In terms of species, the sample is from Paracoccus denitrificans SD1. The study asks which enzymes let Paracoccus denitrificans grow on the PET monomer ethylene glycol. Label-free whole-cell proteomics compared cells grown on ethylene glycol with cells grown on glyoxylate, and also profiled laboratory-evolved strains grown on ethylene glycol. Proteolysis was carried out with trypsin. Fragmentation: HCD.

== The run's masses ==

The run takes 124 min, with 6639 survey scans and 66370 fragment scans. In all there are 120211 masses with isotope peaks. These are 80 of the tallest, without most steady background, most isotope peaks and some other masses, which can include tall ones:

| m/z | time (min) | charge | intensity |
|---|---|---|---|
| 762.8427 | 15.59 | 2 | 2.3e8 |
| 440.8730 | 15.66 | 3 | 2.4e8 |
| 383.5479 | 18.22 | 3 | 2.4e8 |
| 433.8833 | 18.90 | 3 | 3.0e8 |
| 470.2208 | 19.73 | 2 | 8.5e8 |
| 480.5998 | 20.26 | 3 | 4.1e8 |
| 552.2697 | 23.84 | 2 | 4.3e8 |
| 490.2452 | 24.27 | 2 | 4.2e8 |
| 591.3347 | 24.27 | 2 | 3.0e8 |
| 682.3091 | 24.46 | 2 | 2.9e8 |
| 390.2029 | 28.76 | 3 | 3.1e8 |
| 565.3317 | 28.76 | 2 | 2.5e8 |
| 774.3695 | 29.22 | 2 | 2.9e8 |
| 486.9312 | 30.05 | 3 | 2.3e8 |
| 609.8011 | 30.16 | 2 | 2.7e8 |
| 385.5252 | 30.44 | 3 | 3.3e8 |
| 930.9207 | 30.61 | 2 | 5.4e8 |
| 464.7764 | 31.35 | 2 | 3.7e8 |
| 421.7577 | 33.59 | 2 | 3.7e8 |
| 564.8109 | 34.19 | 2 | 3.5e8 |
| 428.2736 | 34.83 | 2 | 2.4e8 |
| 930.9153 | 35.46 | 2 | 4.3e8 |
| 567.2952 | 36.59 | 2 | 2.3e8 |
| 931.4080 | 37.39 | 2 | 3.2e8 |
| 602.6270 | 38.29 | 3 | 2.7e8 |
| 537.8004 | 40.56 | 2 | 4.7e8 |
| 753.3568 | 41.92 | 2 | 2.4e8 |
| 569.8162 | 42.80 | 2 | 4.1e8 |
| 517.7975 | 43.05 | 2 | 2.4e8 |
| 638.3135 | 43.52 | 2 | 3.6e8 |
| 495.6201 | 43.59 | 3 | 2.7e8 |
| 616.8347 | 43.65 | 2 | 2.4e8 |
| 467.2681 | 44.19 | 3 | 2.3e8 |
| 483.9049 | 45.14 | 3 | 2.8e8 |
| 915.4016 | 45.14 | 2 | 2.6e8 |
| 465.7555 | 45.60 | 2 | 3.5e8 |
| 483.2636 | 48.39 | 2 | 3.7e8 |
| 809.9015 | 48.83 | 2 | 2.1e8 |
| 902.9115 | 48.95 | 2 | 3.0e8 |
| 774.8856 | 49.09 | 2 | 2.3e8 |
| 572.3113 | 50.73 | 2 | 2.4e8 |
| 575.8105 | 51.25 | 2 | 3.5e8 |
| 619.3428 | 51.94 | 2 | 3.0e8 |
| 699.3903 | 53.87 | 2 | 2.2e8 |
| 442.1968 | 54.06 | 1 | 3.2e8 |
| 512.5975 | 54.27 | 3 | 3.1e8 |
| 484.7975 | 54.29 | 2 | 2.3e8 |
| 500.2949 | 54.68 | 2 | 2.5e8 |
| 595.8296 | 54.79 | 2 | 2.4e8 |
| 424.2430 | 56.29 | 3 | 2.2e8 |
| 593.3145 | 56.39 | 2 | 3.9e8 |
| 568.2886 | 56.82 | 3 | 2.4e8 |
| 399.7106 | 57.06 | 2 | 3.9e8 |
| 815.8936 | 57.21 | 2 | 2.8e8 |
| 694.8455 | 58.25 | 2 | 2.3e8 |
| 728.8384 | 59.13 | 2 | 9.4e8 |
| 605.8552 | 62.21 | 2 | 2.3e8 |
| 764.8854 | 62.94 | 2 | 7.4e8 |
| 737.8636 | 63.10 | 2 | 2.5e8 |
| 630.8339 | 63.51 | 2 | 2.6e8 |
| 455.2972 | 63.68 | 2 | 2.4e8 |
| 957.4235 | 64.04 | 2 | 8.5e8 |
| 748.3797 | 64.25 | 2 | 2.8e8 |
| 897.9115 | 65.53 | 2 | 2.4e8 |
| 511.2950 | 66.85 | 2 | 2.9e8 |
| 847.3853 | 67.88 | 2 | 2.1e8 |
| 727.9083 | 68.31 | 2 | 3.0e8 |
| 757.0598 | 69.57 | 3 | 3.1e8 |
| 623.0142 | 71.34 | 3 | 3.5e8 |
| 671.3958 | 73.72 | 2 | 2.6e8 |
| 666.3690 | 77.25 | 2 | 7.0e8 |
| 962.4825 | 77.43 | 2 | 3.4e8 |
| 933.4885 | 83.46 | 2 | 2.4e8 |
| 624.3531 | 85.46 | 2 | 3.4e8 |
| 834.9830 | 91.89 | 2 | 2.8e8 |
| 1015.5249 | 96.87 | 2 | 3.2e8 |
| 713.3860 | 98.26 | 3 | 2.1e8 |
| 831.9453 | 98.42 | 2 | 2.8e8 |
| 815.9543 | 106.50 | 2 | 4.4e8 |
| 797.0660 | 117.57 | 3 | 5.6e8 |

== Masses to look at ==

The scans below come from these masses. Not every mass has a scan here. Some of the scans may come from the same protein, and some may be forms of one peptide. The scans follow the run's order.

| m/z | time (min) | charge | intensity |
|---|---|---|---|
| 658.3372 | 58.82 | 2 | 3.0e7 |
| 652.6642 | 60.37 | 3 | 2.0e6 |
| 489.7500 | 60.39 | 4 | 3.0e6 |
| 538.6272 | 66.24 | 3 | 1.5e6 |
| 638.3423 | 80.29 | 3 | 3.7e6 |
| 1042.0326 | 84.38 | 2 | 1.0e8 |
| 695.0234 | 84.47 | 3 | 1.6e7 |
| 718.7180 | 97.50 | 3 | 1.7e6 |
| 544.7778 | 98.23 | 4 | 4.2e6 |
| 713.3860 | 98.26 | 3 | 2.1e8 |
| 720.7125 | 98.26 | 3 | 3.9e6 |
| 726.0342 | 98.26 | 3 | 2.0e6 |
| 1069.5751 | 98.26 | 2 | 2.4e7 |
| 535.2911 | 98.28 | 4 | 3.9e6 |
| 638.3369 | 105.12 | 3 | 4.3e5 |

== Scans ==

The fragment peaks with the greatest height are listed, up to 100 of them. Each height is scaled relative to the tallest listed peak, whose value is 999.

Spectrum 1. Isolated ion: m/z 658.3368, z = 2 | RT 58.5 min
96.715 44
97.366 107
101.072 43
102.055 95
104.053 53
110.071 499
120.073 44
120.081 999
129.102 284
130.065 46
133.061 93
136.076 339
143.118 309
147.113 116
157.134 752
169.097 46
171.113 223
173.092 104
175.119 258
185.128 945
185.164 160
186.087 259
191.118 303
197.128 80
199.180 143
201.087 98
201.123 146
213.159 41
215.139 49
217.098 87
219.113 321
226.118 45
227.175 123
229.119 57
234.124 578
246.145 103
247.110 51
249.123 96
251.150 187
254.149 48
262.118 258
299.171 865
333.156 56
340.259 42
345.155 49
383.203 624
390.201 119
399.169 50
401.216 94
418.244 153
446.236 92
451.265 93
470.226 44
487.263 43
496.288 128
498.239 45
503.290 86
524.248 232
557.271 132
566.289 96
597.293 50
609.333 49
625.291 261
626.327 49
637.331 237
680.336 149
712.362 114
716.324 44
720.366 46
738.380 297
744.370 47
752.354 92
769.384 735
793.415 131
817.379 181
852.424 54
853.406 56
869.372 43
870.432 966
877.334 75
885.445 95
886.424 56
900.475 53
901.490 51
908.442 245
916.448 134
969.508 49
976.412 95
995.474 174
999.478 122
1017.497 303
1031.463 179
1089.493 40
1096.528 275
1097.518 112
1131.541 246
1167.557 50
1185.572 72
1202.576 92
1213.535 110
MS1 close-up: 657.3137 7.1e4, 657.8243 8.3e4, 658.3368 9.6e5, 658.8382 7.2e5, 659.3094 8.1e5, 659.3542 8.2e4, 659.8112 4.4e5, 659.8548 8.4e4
Proposed peptide: LANFTGSELHLN - 99%
From: Small ribosomal subunit protein uS3 (rpsC, A1B033)
Labelled peaks: 102.055 E immonium | 110.071 H immonium | 120.081 F immonium | 133.061 y1 | 157.134 a2 | 185.128 b2 | 186.087 internal AN | 229.119 y2-NH3 | 234.124 internal NF-CO | 246.145 y2 | 249.123 internal FT | 251.150 internal LH | 262.118 internal NF | 299.171 b3 | 333.156 internal ANF | 383.203 y3 | 418.244 a4 | 446.236 b4 | 496.288 y4 | 557.271 y10-H2O 2+ | 712.362 y6 | 752.354 y7-NH3 | 769.384 y7 | 852.424 y8-H2O | 853.406 y8-NH3 | 870.432 y8 | 916.448 b9-NH3 | 1017.497 y9 | 1131.541 y10 | 1202.576 y11

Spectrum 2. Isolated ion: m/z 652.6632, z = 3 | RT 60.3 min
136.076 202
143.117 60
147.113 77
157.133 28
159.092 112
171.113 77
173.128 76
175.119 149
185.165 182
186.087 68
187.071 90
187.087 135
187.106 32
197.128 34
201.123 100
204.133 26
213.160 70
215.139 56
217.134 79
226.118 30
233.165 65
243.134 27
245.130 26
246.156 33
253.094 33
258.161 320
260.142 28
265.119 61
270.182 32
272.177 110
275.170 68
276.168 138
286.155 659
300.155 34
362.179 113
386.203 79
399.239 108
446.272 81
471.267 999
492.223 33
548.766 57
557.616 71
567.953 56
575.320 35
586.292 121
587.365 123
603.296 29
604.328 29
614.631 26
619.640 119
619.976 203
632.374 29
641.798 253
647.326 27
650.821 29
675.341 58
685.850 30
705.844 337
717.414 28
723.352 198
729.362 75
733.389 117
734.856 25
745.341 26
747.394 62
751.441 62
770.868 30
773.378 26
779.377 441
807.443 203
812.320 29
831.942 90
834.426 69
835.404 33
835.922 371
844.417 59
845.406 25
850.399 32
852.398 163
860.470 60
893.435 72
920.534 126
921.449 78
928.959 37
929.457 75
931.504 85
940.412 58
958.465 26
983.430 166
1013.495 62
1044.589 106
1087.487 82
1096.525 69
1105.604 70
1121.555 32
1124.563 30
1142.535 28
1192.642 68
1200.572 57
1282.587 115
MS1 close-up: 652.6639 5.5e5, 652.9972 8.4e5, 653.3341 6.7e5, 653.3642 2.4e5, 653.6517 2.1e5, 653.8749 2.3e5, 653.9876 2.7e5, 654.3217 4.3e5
Proposed peptide: VWIFKGEIMEHDPQAR - 99%
From: Small ribosomal subunit protein uS3 (rpsC, A1B033)
Labelled peaks: 159.092 W immonium | 175.119 y1 | 187.071 internal GE | 215.139 internal EI-CO | 226.118 internal PQ | 243.134 internal EI | 245.130 internal IM | 246.156 y2 | 253.094 internal HD | 258.161 a2 | 276.168 internal FK | 286.155 b2 | 300.155 internal GEI | 362.179 y6 2+ | 399.239 b3 | 471.267 y4 | 492.223 y8 2+ | 548.766 y9 2+ | 557.616 y14 3+ | 586.292 y5 | 619.640 y15 3+ | 619.976 y15 3+ 13C | 641.798 y11 2+ | 685.850 b11 2+ | 705.844 y12 2+ | 723.352 y6 | 734.856 b12-NH3 2+ | 770.868 y13-NH3 2+ | 779.377 y13 2+ | 835.922 y14 2+ | 852.398 y7 | 860.470 b7 | 928.959 y15 2+ | 929.457 y15 2+ 13C | 983.430 y8 | 1096.525 y9 | 1282.587 y11
Probable second peptide in the scan: ISGQIGYPVMIK, charge 2, m/z 653.36; its peaks: 147.113 y1 | 201.123 b2 | 386.203 b4 | 807.443 y7 | 920.534 y8 | 1105.604 y10 | 1192.642 y11

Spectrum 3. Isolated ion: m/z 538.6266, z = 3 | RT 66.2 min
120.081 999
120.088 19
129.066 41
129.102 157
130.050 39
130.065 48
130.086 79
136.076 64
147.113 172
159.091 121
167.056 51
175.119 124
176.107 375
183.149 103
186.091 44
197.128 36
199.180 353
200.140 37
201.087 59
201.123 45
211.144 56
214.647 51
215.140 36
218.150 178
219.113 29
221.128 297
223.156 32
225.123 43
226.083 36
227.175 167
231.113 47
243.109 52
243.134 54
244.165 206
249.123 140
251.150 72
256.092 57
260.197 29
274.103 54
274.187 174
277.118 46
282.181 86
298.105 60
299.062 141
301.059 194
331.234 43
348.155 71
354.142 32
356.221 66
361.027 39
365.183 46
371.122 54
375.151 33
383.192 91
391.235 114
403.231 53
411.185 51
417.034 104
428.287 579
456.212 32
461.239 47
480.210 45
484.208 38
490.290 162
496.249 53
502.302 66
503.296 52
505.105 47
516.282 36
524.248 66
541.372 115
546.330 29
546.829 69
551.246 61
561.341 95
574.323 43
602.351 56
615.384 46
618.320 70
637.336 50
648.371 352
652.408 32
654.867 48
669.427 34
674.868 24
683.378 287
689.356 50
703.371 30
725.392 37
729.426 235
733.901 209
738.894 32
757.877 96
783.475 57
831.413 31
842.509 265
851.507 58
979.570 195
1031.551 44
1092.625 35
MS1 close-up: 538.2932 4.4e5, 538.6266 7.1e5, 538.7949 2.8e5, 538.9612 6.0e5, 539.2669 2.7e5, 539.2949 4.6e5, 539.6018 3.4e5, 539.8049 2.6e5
Proposed peptide: FTGSELHLNIVEVR - 99%
From: Small ribosomal subunit protein uS3 (rpsC, A1B033)
Labelled peaks: 120.081 F immonium | 175.119 y1 | 221.128 a2 | 231.113 b2-H2O | 249.123 b2 | 256.092 internal GSE-H2O | 274.103 internal GSE | 274.187 y2 | 375.151 internal TGSE | 403.231 y3 | 490.290 y8 2+ | 502.302 y4 | 546.829 y9 2+ | 602.351 y10-H2O 2+ | 615.384 y5 | 654.867 y11 2+ | 674.868 y12-NH3 2+ | 683.378 y12 2+ | 725.392 y13-NH3 2+ | 729.426 y6 | 733.901 y13 2+ | 842.509 y7 | 979.570 y8

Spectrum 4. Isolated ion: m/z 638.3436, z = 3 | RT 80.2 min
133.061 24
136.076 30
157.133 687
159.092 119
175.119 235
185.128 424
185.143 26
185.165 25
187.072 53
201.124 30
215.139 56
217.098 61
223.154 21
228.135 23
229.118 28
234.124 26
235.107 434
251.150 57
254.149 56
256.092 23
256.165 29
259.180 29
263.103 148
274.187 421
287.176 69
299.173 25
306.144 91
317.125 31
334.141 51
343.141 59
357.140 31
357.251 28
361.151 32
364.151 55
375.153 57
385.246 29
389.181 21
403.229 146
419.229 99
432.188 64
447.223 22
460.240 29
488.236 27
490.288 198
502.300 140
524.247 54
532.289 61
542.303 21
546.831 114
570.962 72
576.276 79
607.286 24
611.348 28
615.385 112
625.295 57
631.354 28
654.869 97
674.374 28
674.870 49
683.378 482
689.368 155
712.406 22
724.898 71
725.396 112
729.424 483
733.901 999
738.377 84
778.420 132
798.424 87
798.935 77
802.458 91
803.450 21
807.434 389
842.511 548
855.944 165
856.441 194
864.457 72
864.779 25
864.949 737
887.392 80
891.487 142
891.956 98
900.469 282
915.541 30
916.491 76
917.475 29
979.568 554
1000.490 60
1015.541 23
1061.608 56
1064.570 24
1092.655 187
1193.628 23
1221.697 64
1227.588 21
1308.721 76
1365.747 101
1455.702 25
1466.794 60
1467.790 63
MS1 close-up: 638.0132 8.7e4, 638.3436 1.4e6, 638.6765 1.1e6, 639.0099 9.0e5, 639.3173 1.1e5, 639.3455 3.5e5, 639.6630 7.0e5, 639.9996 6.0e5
Compared with scan 3, this peptide measures about 299.15 Da heavier. The peaks in common include scan 3's y6, y7, y8, y8 2+, y9 2+, y11 2+, y12 2+ and y13 2+.
Proposed peptide: LAN(+0.98)FTGSELHLNIVEVR - 99%
From: Small ribosomal subunit protein uS3 (rpsC, A1B033)
Labelled peaks: 157.133 a2 | 175.119 y1 | 185.128 b2 | 187.072 internal AN(+0.98) | 201.124 internal VE-CO | 223.154 internal LH-CO | 228.135 internal LN | 229.118 internal VE | 235.107 internal N(+0.98)F-CO | 251.150 internal LH | 263.103 internal N(+0.98)F | 274.187 y2 | 306.144 internal FTG | 334.141 internal AN(+0.98)F | 364.151 internal N(+0.98)FT | 375.153 internal TGSE | 403.229 y3 | 419.229 a4 | 447.223 b4 | 490.288 y8 2+ | 502.300 y4 | 546.831 y9 2+ | 611.348 y10 2+ | 615.385 y5 | 654.869 y11 2+ | 674.374 y12-H2O 2+ | 674.870 y12-NH3 2+ | 683.378 y12 2+ | 712.406 y6-NH3 | 724.898 y13-H2O 2+ | 725.396 y13-NH3 2+ | 729.424 y6 | 733.901 y13 2+ | 798.424 y14-H2O 2+ | 807.434 y14 2+ | 842.511 y7 | 855.944 y15-H2O 2+ | 856.441 y15-NH3 2+ | 864.949 y15 2+ | 891.956 y16-NH3 2+ | 900.469 y16 2+ | 979.568 y8 | 1092.655 y9 | 1221.697 y10 | 1308.721 y11 | 1365.747 y12 | 1466.794 y13 | 1467.790 y13 13C

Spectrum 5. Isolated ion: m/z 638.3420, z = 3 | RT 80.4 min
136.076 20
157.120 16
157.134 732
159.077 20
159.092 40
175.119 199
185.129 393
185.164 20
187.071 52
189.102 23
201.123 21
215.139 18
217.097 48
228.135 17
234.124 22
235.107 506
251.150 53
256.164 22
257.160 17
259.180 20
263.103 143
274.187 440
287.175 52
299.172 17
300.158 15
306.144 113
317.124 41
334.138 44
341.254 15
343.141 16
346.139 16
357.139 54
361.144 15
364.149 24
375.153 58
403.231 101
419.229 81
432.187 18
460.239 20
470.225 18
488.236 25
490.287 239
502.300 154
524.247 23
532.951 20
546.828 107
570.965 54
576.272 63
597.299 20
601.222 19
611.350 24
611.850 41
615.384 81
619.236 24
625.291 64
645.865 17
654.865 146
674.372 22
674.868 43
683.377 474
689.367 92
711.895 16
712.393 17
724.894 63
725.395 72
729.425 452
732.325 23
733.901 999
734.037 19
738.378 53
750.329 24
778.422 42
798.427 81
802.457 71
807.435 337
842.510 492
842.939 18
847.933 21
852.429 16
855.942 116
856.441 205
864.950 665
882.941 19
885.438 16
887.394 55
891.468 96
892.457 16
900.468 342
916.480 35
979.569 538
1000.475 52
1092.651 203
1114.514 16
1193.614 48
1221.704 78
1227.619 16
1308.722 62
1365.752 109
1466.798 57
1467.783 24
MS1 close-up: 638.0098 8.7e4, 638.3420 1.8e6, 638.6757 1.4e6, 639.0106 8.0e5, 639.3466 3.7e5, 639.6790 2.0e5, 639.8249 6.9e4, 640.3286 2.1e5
The same precursor as scan 4 and at about the same time. Recurring here: scan 4's y11 2+, y12, y12 2+, y13, y13 2+, y14 2+, y15 2+ and y16 2+.
Proposed peptide: LAN(+0.98)FTGSELHLNIVEVR - 99%
From: Small ribosomal subunit protein uS3 (rpsC, A1B033)
Labelled peaks: 157.134 a2 | 159.077 internal TG | 175.119 y1 | 185.129 b2 | 187.071 internal AN(+0.98) | 228.135 internal LN | 235.107 internal N(+0.98)F-CO | 251.150 internal LH | 257.160 y2-NH3 | 263.103 internal N(+0.98)F | 274.187 y2 | 300.158 b3 | 306.144 internal FTG | 334.138 internal AN(+0.98)F | 346.139 internal N(+0.98)FT-H2O | 364.149 internal N(+0.98)FT | 375.153 internal TGSE | 403.231 y3 | 490.287 y8 2+ | 502.300 y4 | 546.828 y9 2+ | 611.350 y10 2+ | 615.384 y5 | 645.865 y11-H2O 2+ | 654.865 y11 2+ | 674.372 y12-H2O 2+ | 674.868 y12-NH3 2+ | 683.377 y12 2+ | 712.393 y6-NH3 | 724.894 y13-H2O 2+ | 725.395 y13-NH3 2+ | 729.425 y6 | 733.901 y13 2+ | 798.427 y14-H2O 2+ | 807.435 y14 2+ | 842.510 y7 | 855.942 y15-H2O 2+ | 856.441 y15-NH3 2+ | 864.950 y15 2+ | 891.468 y16-H2O 2+ | 900.468 y16 2+ | 979.569 y8 | 1092.651 y9 | 1221.704 y10 | 1308.722 y11 | 1365.752 y12 | 1466.798 y13

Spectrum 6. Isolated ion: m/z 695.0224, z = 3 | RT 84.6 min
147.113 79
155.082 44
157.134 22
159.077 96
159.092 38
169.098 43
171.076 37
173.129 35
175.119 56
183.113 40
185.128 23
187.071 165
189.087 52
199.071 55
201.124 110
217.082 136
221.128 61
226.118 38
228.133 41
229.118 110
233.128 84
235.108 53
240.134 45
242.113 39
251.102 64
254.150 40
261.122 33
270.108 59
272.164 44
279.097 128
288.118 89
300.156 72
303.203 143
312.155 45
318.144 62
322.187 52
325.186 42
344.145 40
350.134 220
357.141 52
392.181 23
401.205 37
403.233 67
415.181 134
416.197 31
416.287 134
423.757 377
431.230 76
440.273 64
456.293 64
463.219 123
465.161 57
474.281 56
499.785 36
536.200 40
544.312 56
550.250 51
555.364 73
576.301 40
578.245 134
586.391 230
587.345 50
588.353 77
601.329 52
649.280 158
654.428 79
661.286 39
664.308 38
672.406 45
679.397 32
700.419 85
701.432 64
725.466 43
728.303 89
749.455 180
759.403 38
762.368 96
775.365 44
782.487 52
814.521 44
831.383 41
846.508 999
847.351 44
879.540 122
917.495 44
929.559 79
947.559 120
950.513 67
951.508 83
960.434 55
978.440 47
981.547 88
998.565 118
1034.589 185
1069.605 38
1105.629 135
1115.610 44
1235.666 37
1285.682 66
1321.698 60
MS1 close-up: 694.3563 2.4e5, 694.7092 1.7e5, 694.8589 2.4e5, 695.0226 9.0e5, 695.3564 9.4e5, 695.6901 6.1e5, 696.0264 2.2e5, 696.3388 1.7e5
Proposed peptide: ADIDYALSEASTPYGIIGVK - 99%
From: Small ribosomal subunit protein uS3 (rpsC, A1B033)
Labelled peaks: 147.113 y1 | 157.134 internal AL-CO | 159.077 a2 | 171.076 internal ST-H2O | 173.129 internal LS-CO | 183.113 internal LS-H2O | 185.128 internal AL | 187.071 b2 | 189.087 internal ST | 199.071 internal SE-H2O | 201.124 internal LS | 217.082 internal SE | 229.118 internal DI | 233.128 internal PY-CO | 235.108 internal YA | 251.102 internal DY-CO | 261.122 internal PY | 270.108 internal SEA-H2O | 279.097 internal DY | 288.118 internal SEA | 300.156 b3 | 303.203 y3 | 318.144 internal PYG | 344.145 internal DID | 350.134 internal DYA | 392.181 internal IDY | 401.205 internal ALSE | 415.181 b4 | 416.287 y4 | 423.757 y8 2+ | 431.230 internal PYGI | 463.219 internal IDYA | 474.281 y9 2+ | 544.312 y11-H2O 2+ | 550.250 a5 | 578.245 b5 | 586.391 y6 | 649.280 b6 | 749.455 y7 | 762.368 b7 | 831.383 b8-H2O | 846.508 y8 | 947.559 y9 | 960.434 b9-H2O | 978.440 b9 | 1034.589 y10 | 1105.629 y11 | 1321.698 y13
Probable second peptide in the scan: YNAIEANTVLNPGAVVALPR, charge 3, m/z 694.71; its peaks: 175.119 y1 | 456.293 y4 | 555.364 y5 | 654.428 y6 | 725.466 y7 | 782.487 y8 | 879.540 y9

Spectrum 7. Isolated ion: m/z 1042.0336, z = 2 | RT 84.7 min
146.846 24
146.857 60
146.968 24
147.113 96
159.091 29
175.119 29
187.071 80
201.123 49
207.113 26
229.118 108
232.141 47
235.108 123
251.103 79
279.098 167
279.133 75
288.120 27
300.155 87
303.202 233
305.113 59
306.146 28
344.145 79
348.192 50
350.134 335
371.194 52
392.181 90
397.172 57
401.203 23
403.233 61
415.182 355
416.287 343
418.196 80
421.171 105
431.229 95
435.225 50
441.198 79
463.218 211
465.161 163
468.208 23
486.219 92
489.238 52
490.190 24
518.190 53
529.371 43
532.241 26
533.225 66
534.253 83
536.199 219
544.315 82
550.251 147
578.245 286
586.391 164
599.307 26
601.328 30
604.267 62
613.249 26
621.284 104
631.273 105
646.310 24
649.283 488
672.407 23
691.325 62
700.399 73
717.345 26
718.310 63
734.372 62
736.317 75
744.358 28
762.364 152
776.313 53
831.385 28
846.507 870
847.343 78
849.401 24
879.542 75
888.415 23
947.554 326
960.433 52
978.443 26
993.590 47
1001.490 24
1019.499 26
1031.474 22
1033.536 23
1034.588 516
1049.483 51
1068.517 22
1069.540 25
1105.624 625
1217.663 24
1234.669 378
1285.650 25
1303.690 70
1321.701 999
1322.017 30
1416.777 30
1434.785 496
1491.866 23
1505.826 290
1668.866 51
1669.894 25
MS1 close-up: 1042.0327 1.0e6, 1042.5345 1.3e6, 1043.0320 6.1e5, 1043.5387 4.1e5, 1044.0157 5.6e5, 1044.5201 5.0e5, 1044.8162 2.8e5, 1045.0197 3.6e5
The same neutral mass as scan 6, in a different charge state and at about the same time. Shared peaks include that scan's y3, y4, y6, y8, y9, y10, y11 and y13.
Proposed peptide: ADIDYALSEASTPYGIIGVK - 99%
From: Small ribosomal subunit protein uS3 (rpsC, A1B033)
Labelled peaks: 147.113 y1 | 187.071 b2 | 201.123 internal LS | 207.113 internal YA-CO | 229.118 internal DI | 235.108 internal YA | 251.103 internal DY-CO | 279.098 internal DY | 288.120 internal SEA | 300.155 b3 | 303.202 y3 | 344.145 internal DID | 348.192 internal YAL | 350.134 internal DYA | 392.181 internal IDY | 397.172 b4-H2O | 401.203 internal ALSE | 415.182 b4 | 416.287 y4 | 431.229 internal PYGI | 435.225 internal YALS | 463.218 internal IDYA | 529.371 y5 | 544.315 y11-H2O 2+ | 550.251 a5 | 578.245 b5 | 586.391 y6 | 621.284 a6 | 631.273 b6-H2O | 649.283 b6 | 734.372 a7 | 744.358 b7-H2O | 762.364 b7 | 831.385 b8-H2O | 846.507 y8 | 849.401 b8 | 947.554 y9 | 960.433 b9-H2O | 978.443 b9 | 1031.474 b10-H2O | 1034.588 y10 | 1049.483 b10 | 1105.624 y11 | 1234.669 y12 | 1303.690 y13-H2O | 1321.701 y13 | 1416.777 y14-H2O | 1434.785 y14 | 1505.826 y15

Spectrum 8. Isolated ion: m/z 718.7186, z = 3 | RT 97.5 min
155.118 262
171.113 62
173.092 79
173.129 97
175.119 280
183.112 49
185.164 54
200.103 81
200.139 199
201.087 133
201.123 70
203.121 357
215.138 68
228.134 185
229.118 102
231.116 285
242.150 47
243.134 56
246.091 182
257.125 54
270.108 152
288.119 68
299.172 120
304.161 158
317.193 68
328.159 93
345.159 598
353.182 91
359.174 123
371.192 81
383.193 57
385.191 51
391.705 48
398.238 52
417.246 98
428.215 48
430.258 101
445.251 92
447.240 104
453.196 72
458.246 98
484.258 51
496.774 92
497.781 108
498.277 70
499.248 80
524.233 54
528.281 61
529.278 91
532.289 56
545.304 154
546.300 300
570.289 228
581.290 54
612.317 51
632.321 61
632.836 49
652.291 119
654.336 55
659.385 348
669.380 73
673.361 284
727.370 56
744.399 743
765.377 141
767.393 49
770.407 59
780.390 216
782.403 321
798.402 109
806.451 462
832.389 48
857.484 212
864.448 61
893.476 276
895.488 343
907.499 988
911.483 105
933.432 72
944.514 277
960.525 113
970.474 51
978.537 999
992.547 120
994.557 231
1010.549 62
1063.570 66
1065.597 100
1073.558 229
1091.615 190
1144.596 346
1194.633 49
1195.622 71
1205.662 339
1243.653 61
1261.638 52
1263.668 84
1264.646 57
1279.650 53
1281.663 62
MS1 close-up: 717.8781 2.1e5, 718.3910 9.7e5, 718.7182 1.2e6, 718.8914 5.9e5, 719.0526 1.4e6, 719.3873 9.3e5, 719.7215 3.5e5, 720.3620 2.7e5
Proposed peptide: KP(+15.99)ELDAQLVAESIAQQLER - 55%
From: Small ribosomal subunit protein uS3 (rpsC, A1B033), if the peptide is right
Labelled peaks: 175.119 y1 | 242.150 b2 | 270.108 internal AES-H2O | 288.119 internal AES | 304.161 y2 | 328.159 internal AQQ | 353.182 b3-H2O | 371.192 b3 | 417.246 y3 | 428.215 internal LDAQ | 447.240 b8-H2O 2+ | 496.774 b9-H2O 2+ | 499.248 internal QQLE | 528.281 y4-NH3 | 532.289 b10-H2O 2+ | 545.304 y4 | 581.290 b5-H2O | 673.361 y5 | 727.370 y6-NH3 | 744.399 y6 | 770.407 a7 | 780.390 b7-H2O | 798.402 b7 | 857.484 y7 | 893.476 b8-H2O | 911.483 b8 | 944.514 y8 | 992.547 b9-H2O | 1010.549 b9 | 1063.570 b10-H2O | 1073.558 y9 | 1144.596 y10 | 1243.653 y11 | 1279.650 b12-H2O

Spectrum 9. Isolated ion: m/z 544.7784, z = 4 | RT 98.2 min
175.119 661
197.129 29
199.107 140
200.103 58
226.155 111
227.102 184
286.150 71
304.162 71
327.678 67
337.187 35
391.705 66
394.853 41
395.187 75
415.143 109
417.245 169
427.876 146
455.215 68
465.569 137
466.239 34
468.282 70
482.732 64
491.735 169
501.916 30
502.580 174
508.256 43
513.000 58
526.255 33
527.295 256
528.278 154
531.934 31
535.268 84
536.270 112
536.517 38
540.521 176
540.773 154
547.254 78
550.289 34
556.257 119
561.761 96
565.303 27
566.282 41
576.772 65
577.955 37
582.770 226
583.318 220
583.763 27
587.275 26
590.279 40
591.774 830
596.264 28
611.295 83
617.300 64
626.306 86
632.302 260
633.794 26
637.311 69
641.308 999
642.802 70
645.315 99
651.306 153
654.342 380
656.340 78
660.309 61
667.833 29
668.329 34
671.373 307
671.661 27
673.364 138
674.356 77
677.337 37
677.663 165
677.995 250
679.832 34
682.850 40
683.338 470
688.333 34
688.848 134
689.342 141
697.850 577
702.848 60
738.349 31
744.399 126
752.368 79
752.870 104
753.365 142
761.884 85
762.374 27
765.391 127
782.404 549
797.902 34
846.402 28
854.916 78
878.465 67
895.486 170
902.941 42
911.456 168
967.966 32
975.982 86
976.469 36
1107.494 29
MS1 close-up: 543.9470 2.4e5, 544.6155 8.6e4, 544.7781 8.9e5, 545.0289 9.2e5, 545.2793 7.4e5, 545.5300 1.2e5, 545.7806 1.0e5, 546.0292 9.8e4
Proposed peptide: KPELDAQLVAESIAQQLER + a calcium ion in place of two protons (+37.947 Da) (site open) - 90%
From: Small ribosomal subunit protein uS3 (rpsC, A1B033)
Labelled peaks: 175.119 y1 | 199.107 internal PE-CO | 200.103 internal AQ | 226.155 b2 | 227.102 internal PE | 286.150 y2-H2O | 304.162 y2 | 327.678 b6 2+ | 337.187 y5 2+ | 391.705 b7 2+ | 417.245 y3 | 455.215 internal PELD | 468.282 b4 | 527.295 y4-H2O | 528.278 y4-NH3 | 540.521 precursor-NH3 4+ | 540.773 precursor-NH3 4+ 13C | 547.254 y9-H2O 2+ | 556.257 y9 2+ | 565.303 b5-H2O | 566.282 b5-NH3 | 582.770 y10-H2O 2+ | 591.774 y10 2+ | 632.302 y11-H2O 2+ | 637.311 b6-NH3 | 641.308 y11 2+ | 651.306 b12-H2O 2+ | 654.342 b6 | 656.340 y5-NH3 | 660.309 b12 2+ | 673.364 y5 | 688.848 y12-H2O 2+ | 689.342 y12-NH3 2+ | 697.850 y12 2+ | 744.399 y6 | 752.368 b14 2+ | 752.870 y13-H2O 2+ | 753.365 y13-NH3 2+ | 761.884 y13 2+ | 782.404 b7 | 846.402 y15-NH3 2+ | 854.916 y15 2+ | 878.465 b8-NH3 | 895.486 b8 | 902.941 y16-NH3 2+ | 911.456 y16 2+ | 975.982 y17 2+

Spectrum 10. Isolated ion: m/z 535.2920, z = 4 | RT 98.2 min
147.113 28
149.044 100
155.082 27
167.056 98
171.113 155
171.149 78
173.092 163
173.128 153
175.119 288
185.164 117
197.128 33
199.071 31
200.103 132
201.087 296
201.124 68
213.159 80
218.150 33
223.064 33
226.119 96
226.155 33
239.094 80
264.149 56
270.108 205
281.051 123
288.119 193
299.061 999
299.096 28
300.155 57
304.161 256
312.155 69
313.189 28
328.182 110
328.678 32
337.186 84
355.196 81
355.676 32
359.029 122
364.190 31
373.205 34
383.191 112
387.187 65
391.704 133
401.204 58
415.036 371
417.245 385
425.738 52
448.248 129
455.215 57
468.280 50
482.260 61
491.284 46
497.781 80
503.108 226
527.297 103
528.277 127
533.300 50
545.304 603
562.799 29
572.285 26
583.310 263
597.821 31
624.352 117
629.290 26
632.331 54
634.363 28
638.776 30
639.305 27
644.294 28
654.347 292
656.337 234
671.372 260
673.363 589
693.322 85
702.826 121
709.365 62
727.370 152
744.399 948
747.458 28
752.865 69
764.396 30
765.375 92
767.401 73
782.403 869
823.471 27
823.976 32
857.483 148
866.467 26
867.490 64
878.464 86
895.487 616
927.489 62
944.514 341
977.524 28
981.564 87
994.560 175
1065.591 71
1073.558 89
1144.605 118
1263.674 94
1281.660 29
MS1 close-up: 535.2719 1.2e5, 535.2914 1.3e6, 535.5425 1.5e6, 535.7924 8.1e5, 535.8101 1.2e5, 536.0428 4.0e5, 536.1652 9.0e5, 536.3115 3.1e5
Compared with scan 9, the neutral mass is about 37.95 Da lighter. Recurring here: scan 9's b7 2+, b8, y1, y2, y3, y5, y5 2+ and y6.
Proposed peptide: KPELDAQLVAESIAQQLER - 99%
From: Small ribosomal subunit protein uS3 (rpsC, A1B033)
Labelled peaks: 171.113 internal VA | 173.092 internal AE-CO | 173.128 internal SI-CO | 175.119 y1 | 185.164 internal LV-CO | 200.103 internal AQ | 201.087 internal AE | 201.124 internal SI | 213.159 internal LV | 226.155 b2 | 264.149 y4-H2O 2+ | 270.108 internal AES-H2O | 288.119 internal AES | 300.155 internal LDA | 304.161 y2 | 313.189 internal AQL | 328.182 y5-H2O 2+ | 337.186 y5 2+ | 355.196 b3 | 364.190 y6-NH3 2+ | 383.191 b7-NH3 2+ | 387.187 internal VAES | 391.704 b7 2+ | 401.204 internal AESI | 417.245 y3 | 448.248 b8 2+ | 455.215 internal PELD | 468.280 b4 | 497.781 b9 2+ | 527.297 y4-H2O | 528.277 y4-NH3 | 533.300 b10 2+ | 545.304 y4 | 583.310 b5 | 597.821 b11 2+ | 632.331 b12-H2O 2+ | 654.347 b6 | 656.337 y5-NH3 | 673.363 y5 | 727.370 y6-NH3 | 744.399 y6 | 764.396 b7-H2O | 765.375 b7-NH3 | 782.403 b7 | 857.483 y7 | 867.490 a8 | 878.464 b8-NH3 | 895.487 b8 | 927.489 y8-NH3 | 944.514 y8 | 977.524 b9-NH3 | 994.560 b9 | 1065.591 b10 | 1073.558 y9 | 1281.660 b12

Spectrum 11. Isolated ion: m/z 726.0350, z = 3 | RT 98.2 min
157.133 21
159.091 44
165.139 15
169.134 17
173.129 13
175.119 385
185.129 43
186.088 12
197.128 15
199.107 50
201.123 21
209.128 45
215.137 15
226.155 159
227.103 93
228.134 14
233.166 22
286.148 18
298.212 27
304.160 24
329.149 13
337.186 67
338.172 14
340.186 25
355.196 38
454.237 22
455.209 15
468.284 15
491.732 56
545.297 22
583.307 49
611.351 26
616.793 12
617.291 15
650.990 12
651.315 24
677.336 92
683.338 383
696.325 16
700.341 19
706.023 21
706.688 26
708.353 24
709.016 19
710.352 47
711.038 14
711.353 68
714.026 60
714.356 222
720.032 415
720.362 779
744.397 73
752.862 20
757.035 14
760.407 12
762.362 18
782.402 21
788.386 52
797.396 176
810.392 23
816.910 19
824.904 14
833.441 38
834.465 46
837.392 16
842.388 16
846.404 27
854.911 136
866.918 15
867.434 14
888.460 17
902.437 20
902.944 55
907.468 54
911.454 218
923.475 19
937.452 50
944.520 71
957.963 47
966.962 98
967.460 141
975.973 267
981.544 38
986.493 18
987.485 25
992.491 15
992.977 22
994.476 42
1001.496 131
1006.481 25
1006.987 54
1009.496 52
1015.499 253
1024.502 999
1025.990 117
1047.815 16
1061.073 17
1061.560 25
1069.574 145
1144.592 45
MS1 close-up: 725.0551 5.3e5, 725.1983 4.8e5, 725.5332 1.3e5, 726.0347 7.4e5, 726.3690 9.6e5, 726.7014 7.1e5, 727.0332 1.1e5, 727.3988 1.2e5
Same neutral mass as scan 9, at another charge and at about the same time. Shared peaks include scan 9's b7, y1, y2, y5 2+, y6, y15 2+, y16 2+ and y17 2+.
Proposed peptide: KPELDAQLVAESIAQQLER + a calcium ion in place of two protons (+37.947 Da) (site open) - 90%
From: Small ribosomal subunit protein uS3 (rpsC, A1B033)
Labelled peaks: 157.133 internal IA-CO | 173.129 internal SI-CO | 175.119 y1 | 185.129 internal IA | 199.107 internal PE-CO | 201.123 internal SI | 209.128 y3 2+ | 226.155 b2 | 227.103 internal PE | 286.148 y2-H2O | 304.160 y2 | 337.186 y5 2+ | 338.172 b3-NH3 | 340.186 internal PEL | 355.196 b3 | 468.284 b4 | 545.297 y4 | 583.307 b5 | 616.793 b11 2+ | 617.291 b11 2+ 13C | 650.990 y17 3+ | 683.338 y18 3+ | 720.032 precursor-H2O 3+ | 720.362 precursor-NH3 3+ | 744.397 y6 | 782.402 b7 | 788.386 y14-H2O 2+ | 797.396 y14 2+ | 846.404 y15-NH3 2+ | 854.911 y15 2+ | 902.437 y16-H2O 2+ | 902.944 y16-NH3 2+ | 911.454 y16 2+ | 944.520 y8 | 966.962 y17-H2O 2+ | 967.460 y17-NH3 2+ | 975.973 y17 2+ | 992.491 b18-H2O 2+ | 992.977 b18-NH3 2+ | 1001.496 b18 2+ | 1015.499 y18-H2O 2+ | 1024.502 y18 2+

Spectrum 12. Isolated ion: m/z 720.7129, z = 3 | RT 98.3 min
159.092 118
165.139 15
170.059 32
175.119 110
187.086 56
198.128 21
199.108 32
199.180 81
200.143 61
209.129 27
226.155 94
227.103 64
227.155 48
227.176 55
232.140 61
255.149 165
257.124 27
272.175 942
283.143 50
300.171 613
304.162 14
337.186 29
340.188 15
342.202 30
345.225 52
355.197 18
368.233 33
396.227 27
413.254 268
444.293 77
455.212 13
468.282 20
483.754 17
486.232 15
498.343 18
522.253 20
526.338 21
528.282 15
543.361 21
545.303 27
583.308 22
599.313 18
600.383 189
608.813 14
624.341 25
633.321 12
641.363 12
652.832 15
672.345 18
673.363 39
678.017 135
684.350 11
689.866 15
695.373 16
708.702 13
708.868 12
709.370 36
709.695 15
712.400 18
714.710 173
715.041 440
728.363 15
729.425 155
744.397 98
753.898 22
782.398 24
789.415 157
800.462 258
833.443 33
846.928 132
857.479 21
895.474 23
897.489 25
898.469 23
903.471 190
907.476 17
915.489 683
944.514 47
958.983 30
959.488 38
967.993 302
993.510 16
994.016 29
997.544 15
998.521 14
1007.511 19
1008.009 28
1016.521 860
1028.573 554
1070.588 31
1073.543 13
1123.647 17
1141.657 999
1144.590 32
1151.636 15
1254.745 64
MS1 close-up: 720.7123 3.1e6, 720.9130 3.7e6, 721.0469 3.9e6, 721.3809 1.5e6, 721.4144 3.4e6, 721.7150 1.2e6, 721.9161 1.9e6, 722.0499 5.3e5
Proposed peptide: unassigned

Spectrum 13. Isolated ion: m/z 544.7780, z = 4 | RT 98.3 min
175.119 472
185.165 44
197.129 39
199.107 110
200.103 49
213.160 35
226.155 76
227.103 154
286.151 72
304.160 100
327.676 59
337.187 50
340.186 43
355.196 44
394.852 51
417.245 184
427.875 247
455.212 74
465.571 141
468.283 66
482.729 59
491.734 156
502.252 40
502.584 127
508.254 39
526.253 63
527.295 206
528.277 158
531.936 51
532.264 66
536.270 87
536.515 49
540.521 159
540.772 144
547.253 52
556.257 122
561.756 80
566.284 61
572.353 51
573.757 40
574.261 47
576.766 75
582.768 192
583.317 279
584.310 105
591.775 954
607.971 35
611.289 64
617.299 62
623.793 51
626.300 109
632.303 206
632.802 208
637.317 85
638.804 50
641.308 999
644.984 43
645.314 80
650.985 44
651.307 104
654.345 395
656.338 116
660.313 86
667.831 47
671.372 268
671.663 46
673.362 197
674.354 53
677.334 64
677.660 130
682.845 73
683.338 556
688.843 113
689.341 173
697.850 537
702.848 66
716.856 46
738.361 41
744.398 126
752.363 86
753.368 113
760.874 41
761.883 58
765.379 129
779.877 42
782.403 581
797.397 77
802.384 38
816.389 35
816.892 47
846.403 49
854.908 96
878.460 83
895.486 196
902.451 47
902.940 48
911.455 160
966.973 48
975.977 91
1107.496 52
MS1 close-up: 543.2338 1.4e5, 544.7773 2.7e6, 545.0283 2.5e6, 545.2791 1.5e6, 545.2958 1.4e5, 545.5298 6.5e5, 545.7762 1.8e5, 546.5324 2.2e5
The same neutral mass as scan 11, in a different charge state and at about the same time. The peaks in common include scan 11's y1, y2, y5 2+, y6, y14 2+, y15 2+, y16 2+ and y17 2+.
Proposed peptide: KPELDAQLVAESIAQQLER with a calcium ion in place of two protons (+37.947 Da) (unlocalised) - 90%
From: Small ribosomal subunit protein uS3 (rpsC, A1B033)
Labelled peaks: 175.119 y1 | 185.165 internal LV-CO | 199.107 internal PE-CO | 200.103 internal AQ | 213.160 internal LV | 226.155 b2 | 227.103 internal PE | 286.151 y2-H2O | 304.160 y2 | 327.676 b6 2+ | 337.187 y5 2+ | 340.186 internal PEL | 355.196 b3 | 417.245 y3 | 455.212 internal PELD | 468.283 b4 | 526.253 internal PELDA | 527.295 y4-H2O | 528.277 y4-NH3 | 540.521 precursor-NH3 4+ | 540.772 precursor-NH3 4+ 13C | 547.253 y9-H2O 2+ | 556.257 y9 2+ | 566.284 b5-NH3 | 582.768 y10-H2O 2+ | 591.775 y10 2+ | 632.303 y11-H2O 2+ | 632.802 y11-NH3 2+ | 637.317 b6-NH3 | 641.308 y11 2+ | 651.307 b12-H2O 2+ | 654.345 b6 | 656.338 y5-NH3 | 660.313 b12 2+ | 673.362 y5 | 688.843 y12-H2O 2+ | 689.341 y12-NH3 2+ | 697.850 y12 2+ | 716.856 b13 2+ | 744.398 y6 | 752.363 b14 2+ | 753.368 y13-NH3 2+ | 761.883 y13 2+ | 765.379 b7-NH3 | 782.403 b7 | 797.397 y14 2+ | 846.403 y15-NH3 2+ | 854.908 y15 2+ | 878.460 b8-NH3 | 895.486 b8 | 902.451 y16-H2O 2+ | 902.940 y16-NH3 2+ | 911.455 y16 2+ | 966.973 y17-H2O 2+ | 975.977 y17 2+

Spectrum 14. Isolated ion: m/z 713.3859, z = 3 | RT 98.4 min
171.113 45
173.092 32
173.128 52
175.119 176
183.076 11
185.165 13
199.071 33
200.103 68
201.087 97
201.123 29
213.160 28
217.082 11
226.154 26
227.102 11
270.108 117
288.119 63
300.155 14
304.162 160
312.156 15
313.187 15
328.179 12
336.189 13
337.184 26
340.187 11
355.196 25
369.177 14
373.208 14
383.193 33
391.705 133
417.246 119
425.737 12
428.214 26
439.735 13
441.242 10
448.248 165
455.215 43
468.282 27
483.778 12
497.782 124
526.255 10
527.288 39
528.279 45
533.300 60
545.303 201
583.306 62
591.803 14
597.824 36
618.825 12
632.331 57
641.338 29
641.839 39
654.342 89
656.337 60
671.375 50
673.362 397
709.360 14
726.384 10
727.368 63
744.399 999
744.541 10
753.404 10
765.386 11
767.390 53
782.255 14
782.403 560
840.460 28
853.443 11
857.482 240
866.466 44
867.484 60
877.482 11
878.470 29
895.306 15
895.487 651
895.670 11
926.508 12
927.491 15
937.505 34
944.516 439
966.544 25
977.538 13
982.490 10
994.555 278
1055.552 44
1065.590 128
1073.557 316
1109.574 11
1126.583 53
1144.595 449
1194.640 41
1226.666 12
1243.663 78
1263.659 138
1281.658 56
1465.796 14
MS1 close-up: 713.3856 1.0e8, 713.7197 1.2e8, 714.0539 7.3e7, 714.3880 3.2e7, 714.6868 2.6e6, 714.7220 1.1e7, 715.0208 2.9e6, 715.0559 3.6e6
Same neutral mass as scan 10, in a different charge state and at about the same time. Recurring here: scan 10's y3, y4, y5, y5 2+, y6, y7, y8 and y9.
Proposed peptide: KPELDAQLVAESIAQQLER - 99%
From: Small ribosomal subunit protein uS3 (rpsC, A1B033)
Labelled peaks: 171.113 internal VA | 173.092 internal AE-CO | 173.128 internal SI-CO | 175.119 y1 | 183.076 internal AE-H2O | 185.165 internal LV-CO | 199.071 internal ES-H2O | 200.103 internal AQ | 201.087 internal AE | 201.123 internal SI | 213.160 internal LV | 217.082 internal ES | 226.154 b2 | 227.102 internal PE | 270.108 internal AES-H2O | 288.119 internal AES | 300.155 internal LDA | 304.162 y2 | 313.187 internal AQL | 328.179 y5-H2O 2+ | 337.184 y5 2+ | 340.187 internal PEL | 355.196 b3 | 383.193 b7-NH3 2+ | 391.705 b7 2+ | 417.246 y3 | 428.214 internal LDAQ | 439.735 b8-NH3 2+ | 441.242 internal IAQQ | 448.248 b8 2+ | 455.215 internal PELD | 468.282 b4 | 497.782 b9 2+ | 527.288 y4-H2O | 528.279 y4-NH3 | 533.300 b10 2+ | 545.303 y4 | 583.306 b5 | 597.824 b11 2+ | 632.331 b12-H2O 2+ | 641.338 b12 2+ | 641.839 b12 2+ 13C | 654.342 b6 | 656.337 y5-NH3 | 673.362 y5 | 726.384 y6-H2O | 727.368 y6-NH3 | 744.399 y6 | 782.403 b7 | 840.460 y7-NH3 | 857.482 y7 | 877.482 b8-H2O | 895.487 b8 | 926.508 y8-H2O | 927.491 y8-NH3 | 944.516 y8 | 977.538 b9-NH3 | 994.555 b9 | 1055.552 y9-H2O | 1065.590 b10 | 1073.557 y9 | 1126.583 y10-H2O | 1144.595 y10 | 1194.640 b11 | 1243.663 y11 | 1263.659 b12-H2O | 1281.658 b12 | 1465.796 b14

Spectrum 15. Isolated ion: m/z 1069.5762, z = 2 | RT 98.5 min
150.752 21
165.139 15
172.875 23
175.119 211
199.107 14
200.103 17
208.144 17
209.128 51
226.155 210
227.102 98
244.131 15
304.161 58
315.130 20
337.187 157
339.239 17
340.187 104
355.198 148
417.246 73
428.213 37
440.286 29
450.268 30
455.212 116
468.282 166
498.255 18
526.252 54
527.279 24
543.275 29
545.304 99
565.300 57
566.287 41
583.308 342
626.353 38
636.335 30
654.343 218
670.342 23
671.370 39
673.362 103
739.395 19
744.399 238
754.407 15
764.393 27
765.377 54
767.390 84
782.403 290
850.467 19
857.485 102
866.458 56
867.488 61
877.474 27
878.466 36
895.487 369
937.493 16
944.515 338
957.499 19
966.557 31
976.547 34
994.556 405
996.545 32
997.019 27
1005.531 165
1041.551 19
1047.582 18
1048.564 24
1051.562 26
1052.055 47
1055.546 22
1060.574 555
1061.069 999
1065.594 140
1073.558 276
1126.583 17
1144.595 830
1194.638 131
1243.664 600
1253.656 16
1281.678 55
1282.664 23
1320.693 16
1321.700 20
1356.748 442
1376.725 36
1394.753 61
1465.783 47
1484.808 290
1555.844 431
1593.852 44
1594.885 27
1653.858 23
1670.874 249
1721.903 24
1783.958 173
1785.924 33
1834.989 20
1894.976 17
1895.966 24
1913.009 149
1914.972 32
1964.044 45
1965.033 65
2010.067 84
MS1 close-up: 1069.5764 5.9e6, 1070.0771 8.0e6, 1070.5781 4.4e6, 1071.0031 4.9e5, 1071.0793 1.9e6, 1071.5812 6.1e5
Same neutral mass as scan 10, at another charge and at about the same time. The peaks in common include scan 10's y2, y3, y4, y5, y6, y7, y8 and y9.
Proposed peptide: KPELDAQLVAESIAQQLER - 99%
From: Small ribosomal subunit protein uS3 (rpsC, A1B033)
Labelled peaks: 175.119 y1 | 199.107 internal PE-CO | 200.103 internal AQ | 208.144 b2-H2O | 209.128 b2-NH3 | 226.155 b2 | 227.102 internal PE | 304.161 y2 | 315.130 internal DAQ | 337.187 b3-H2O | 340.187 internal PEL | 355.198 b3 | 417.246 y3 | 428.213 internal LDAQ | 440.286 a4 | 450.268 b4-H2O | 455.212 internal PELD | 468.282 b4 | 526.252 internal PELDA | 545.304 y4 | 565.300 b5-H2O | 566.287 b5-NH3 | 583.308 b5 | 626.353 a6 | 636.335 b6-H2O | 654.343 b6 | 673.362 y5 | 744.399 y6 | 754.407 a7 | 764.393 b7-H2O | 765.377 b7-NH3 | 782.403 b7 | 857.485 y7 | 867.488 a8 | 877.474 b8-H2O | 878.466 b8-NH3 | 895.487 b8 | 944.515 y8 | 966.557 a9 | 976.547 b9-H2O | 994.556 b9 | 997.019 y18-NH3 2+ | 1005.531 y18 2+ | 1047.582 b10-H2O | 1048.564 b10-NH3 | 1055.546 y9-H2O | 1060.574 precursor-H2O 2+ | 1061.069 precursor-NH3 2+ | 1065.594 b10 | 1073.558 y9 | 1126.583 y10-H2O | 1144.595 y10 | 1194.638 b11 | 1243.664 y11 | 1281.678 b12 | 1356.748 y12 | 1394.753 b13 | 1465.783 b14 | 1484.808 y13 | 1555.844 y14 | 1593.852 b15 | 1653.858 y15-NH3 | 1670.874 y15 | 1721.903 b16 | 1783.958 y16 | 1834.989 b17 | 1894.976 y17-H2O | 1895.966 y17-NH3 | 1913.009 y17 | 1964.044 b18 | 1965.033 b18 13C | 2010.067 y18

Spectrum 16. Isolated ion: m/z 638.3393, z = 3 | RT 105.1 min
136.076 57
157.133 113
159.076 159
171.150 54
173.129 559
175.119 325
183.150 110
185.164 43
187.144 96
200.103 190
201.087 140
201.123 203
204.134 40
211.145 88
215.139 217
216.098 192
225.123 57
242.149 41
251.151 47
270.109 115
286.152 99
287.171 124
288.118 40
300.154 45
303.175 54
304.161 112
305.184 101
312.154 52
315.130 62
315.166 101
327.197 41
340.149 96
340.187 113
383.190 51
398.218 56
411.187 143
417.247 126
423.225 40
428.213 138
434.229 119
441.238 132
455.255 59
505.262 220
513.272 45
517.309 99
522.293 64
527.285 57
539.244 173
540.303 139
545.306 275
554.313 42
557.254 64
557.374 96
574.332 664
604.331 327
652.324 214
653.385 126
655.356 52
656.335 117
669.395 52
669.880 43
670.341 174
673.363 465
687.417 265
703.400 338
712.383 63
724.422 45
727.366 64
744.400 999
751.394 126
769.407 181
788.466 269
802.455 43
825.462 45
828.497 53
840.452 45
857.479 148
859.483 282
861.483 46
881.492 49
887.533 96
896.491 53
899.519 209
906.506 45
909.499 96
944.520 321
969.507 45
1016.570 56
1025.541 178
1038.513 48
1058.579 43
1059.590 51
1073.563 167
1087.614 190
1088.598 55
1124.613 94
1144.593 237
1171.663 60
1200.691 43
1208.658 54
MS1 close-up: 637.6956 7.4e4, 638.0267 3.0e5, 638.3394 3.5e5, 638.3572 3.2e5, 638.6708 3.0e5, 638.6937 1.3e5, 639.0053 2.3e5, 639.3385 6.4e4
Compared with scan 14, the neutral mass is about 225.14 Da lighter. Recurring here: that scan's y3, y4, y5, y6, y7, y8, y9 and y10. Moved by the same mass: scan 14's b7 to 557.254 (b5 here), b8 to 670.341 (b6 here), b9 to 769.407 (b7 here), b10 to 840.452 (b8 here), b11 to 969.507 (b9 here).
Proposed peptide: ELDAQLVAESIAQQLER - 99%
From: Small ribosomal subunit protein uS3 (rpsC, A1B033)
Labelled peaks: 175.119 y1 | 215.139 a2 | 225.123 b2-H2O | 270.109 internal AES-H2O | 286.152 y2-H2O | 288.118 internal AES | 300.154 internal LDA | 304.161 y2 | 315.130 internal DAQ | 340.149 b3-H2O | 411.187 b4-H2O | 417.247 y3 | 428.213 internal LDAQ | 527.285 y4-H2O | 539.244 b5-H2O | 545.306 y4 | 557.254 b5 | 652.324 b6-H2O | 655.356 y5-H2O | 656.335 y5-NH3 | 669.880 y12-H2O 2+ | 670.341 b6 | 673.363 y5 | 727.366 y6-NH3 | 744.400 y6 | 751.394 b7-H2O | 769.407 b7 | 840.452 b8 | 857.479 y7 | 944.520 y8 | 969.507 b9 | 1038.513 b10-H2O | 1073.563 y9 | 1144.593 y10

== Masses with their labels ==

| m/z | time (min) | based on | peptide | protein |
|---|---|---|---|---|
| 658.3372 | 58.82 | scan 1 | LANFTGSELHLN | rpsC |
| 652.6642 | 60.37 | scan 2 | VWIFKGEIMEHDPQAR | rpsC |
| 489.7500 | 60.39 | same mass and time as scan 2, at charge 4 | VWIFKGEIMEHDPQAR | rpsC |
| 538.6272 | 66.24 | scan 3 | FTGSELHLNIVEVR | rpsC |
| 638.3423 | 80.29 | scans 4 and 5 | LAN(+0.98)FTGSELHLNIVEVR | rpsC |
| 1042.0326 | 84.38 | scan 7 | ADIDYALSEASTPYGIIGVK | rpsC |
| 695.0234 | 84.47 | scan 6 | ADIDYALSEASTPYGIIGVK | rpsC |
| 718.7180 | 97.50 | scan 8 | KP(+15.99)ELDAQLVAESIAQQLER (uncertain) | rpsC, if the peptide is right |
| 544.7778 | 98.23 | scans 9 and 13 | KPELDAQLVAESIAQQLER + a calcium ion in place of two protons (+37.947 Da) (site open) | rpsC |
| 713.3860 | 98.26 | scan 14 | KPELDAQLVAESIAQQLER | rpsC |
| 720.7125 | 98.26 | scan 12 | unknown | - |
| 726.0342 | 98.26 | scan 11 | KPELDAQLVAESIAQQLER with a calcium ion in place of two protons (+37.947 Da); the site is not settled | rpsC |
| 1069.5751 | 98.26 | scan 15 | KPELDAQLVAESIAQQLER | rpsC |
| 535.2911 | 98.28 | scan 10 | KPELDAQLVAESIAQQLER | rpsC |
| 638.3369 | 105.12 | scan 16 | ELDAQLVAESIAQQLER | rpsC |

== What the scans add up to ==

- Scans 1, 2, 3, 4, 5, 6, 7, 9, 10, 11, 13, 14, 15 and 16: 7 peptides of Small ribosomal subunit protein uS3 (rpsC, A1B033). These scans cover residues 91-126 and 180-215 of its 240 residues. Scan 8 may belong here too.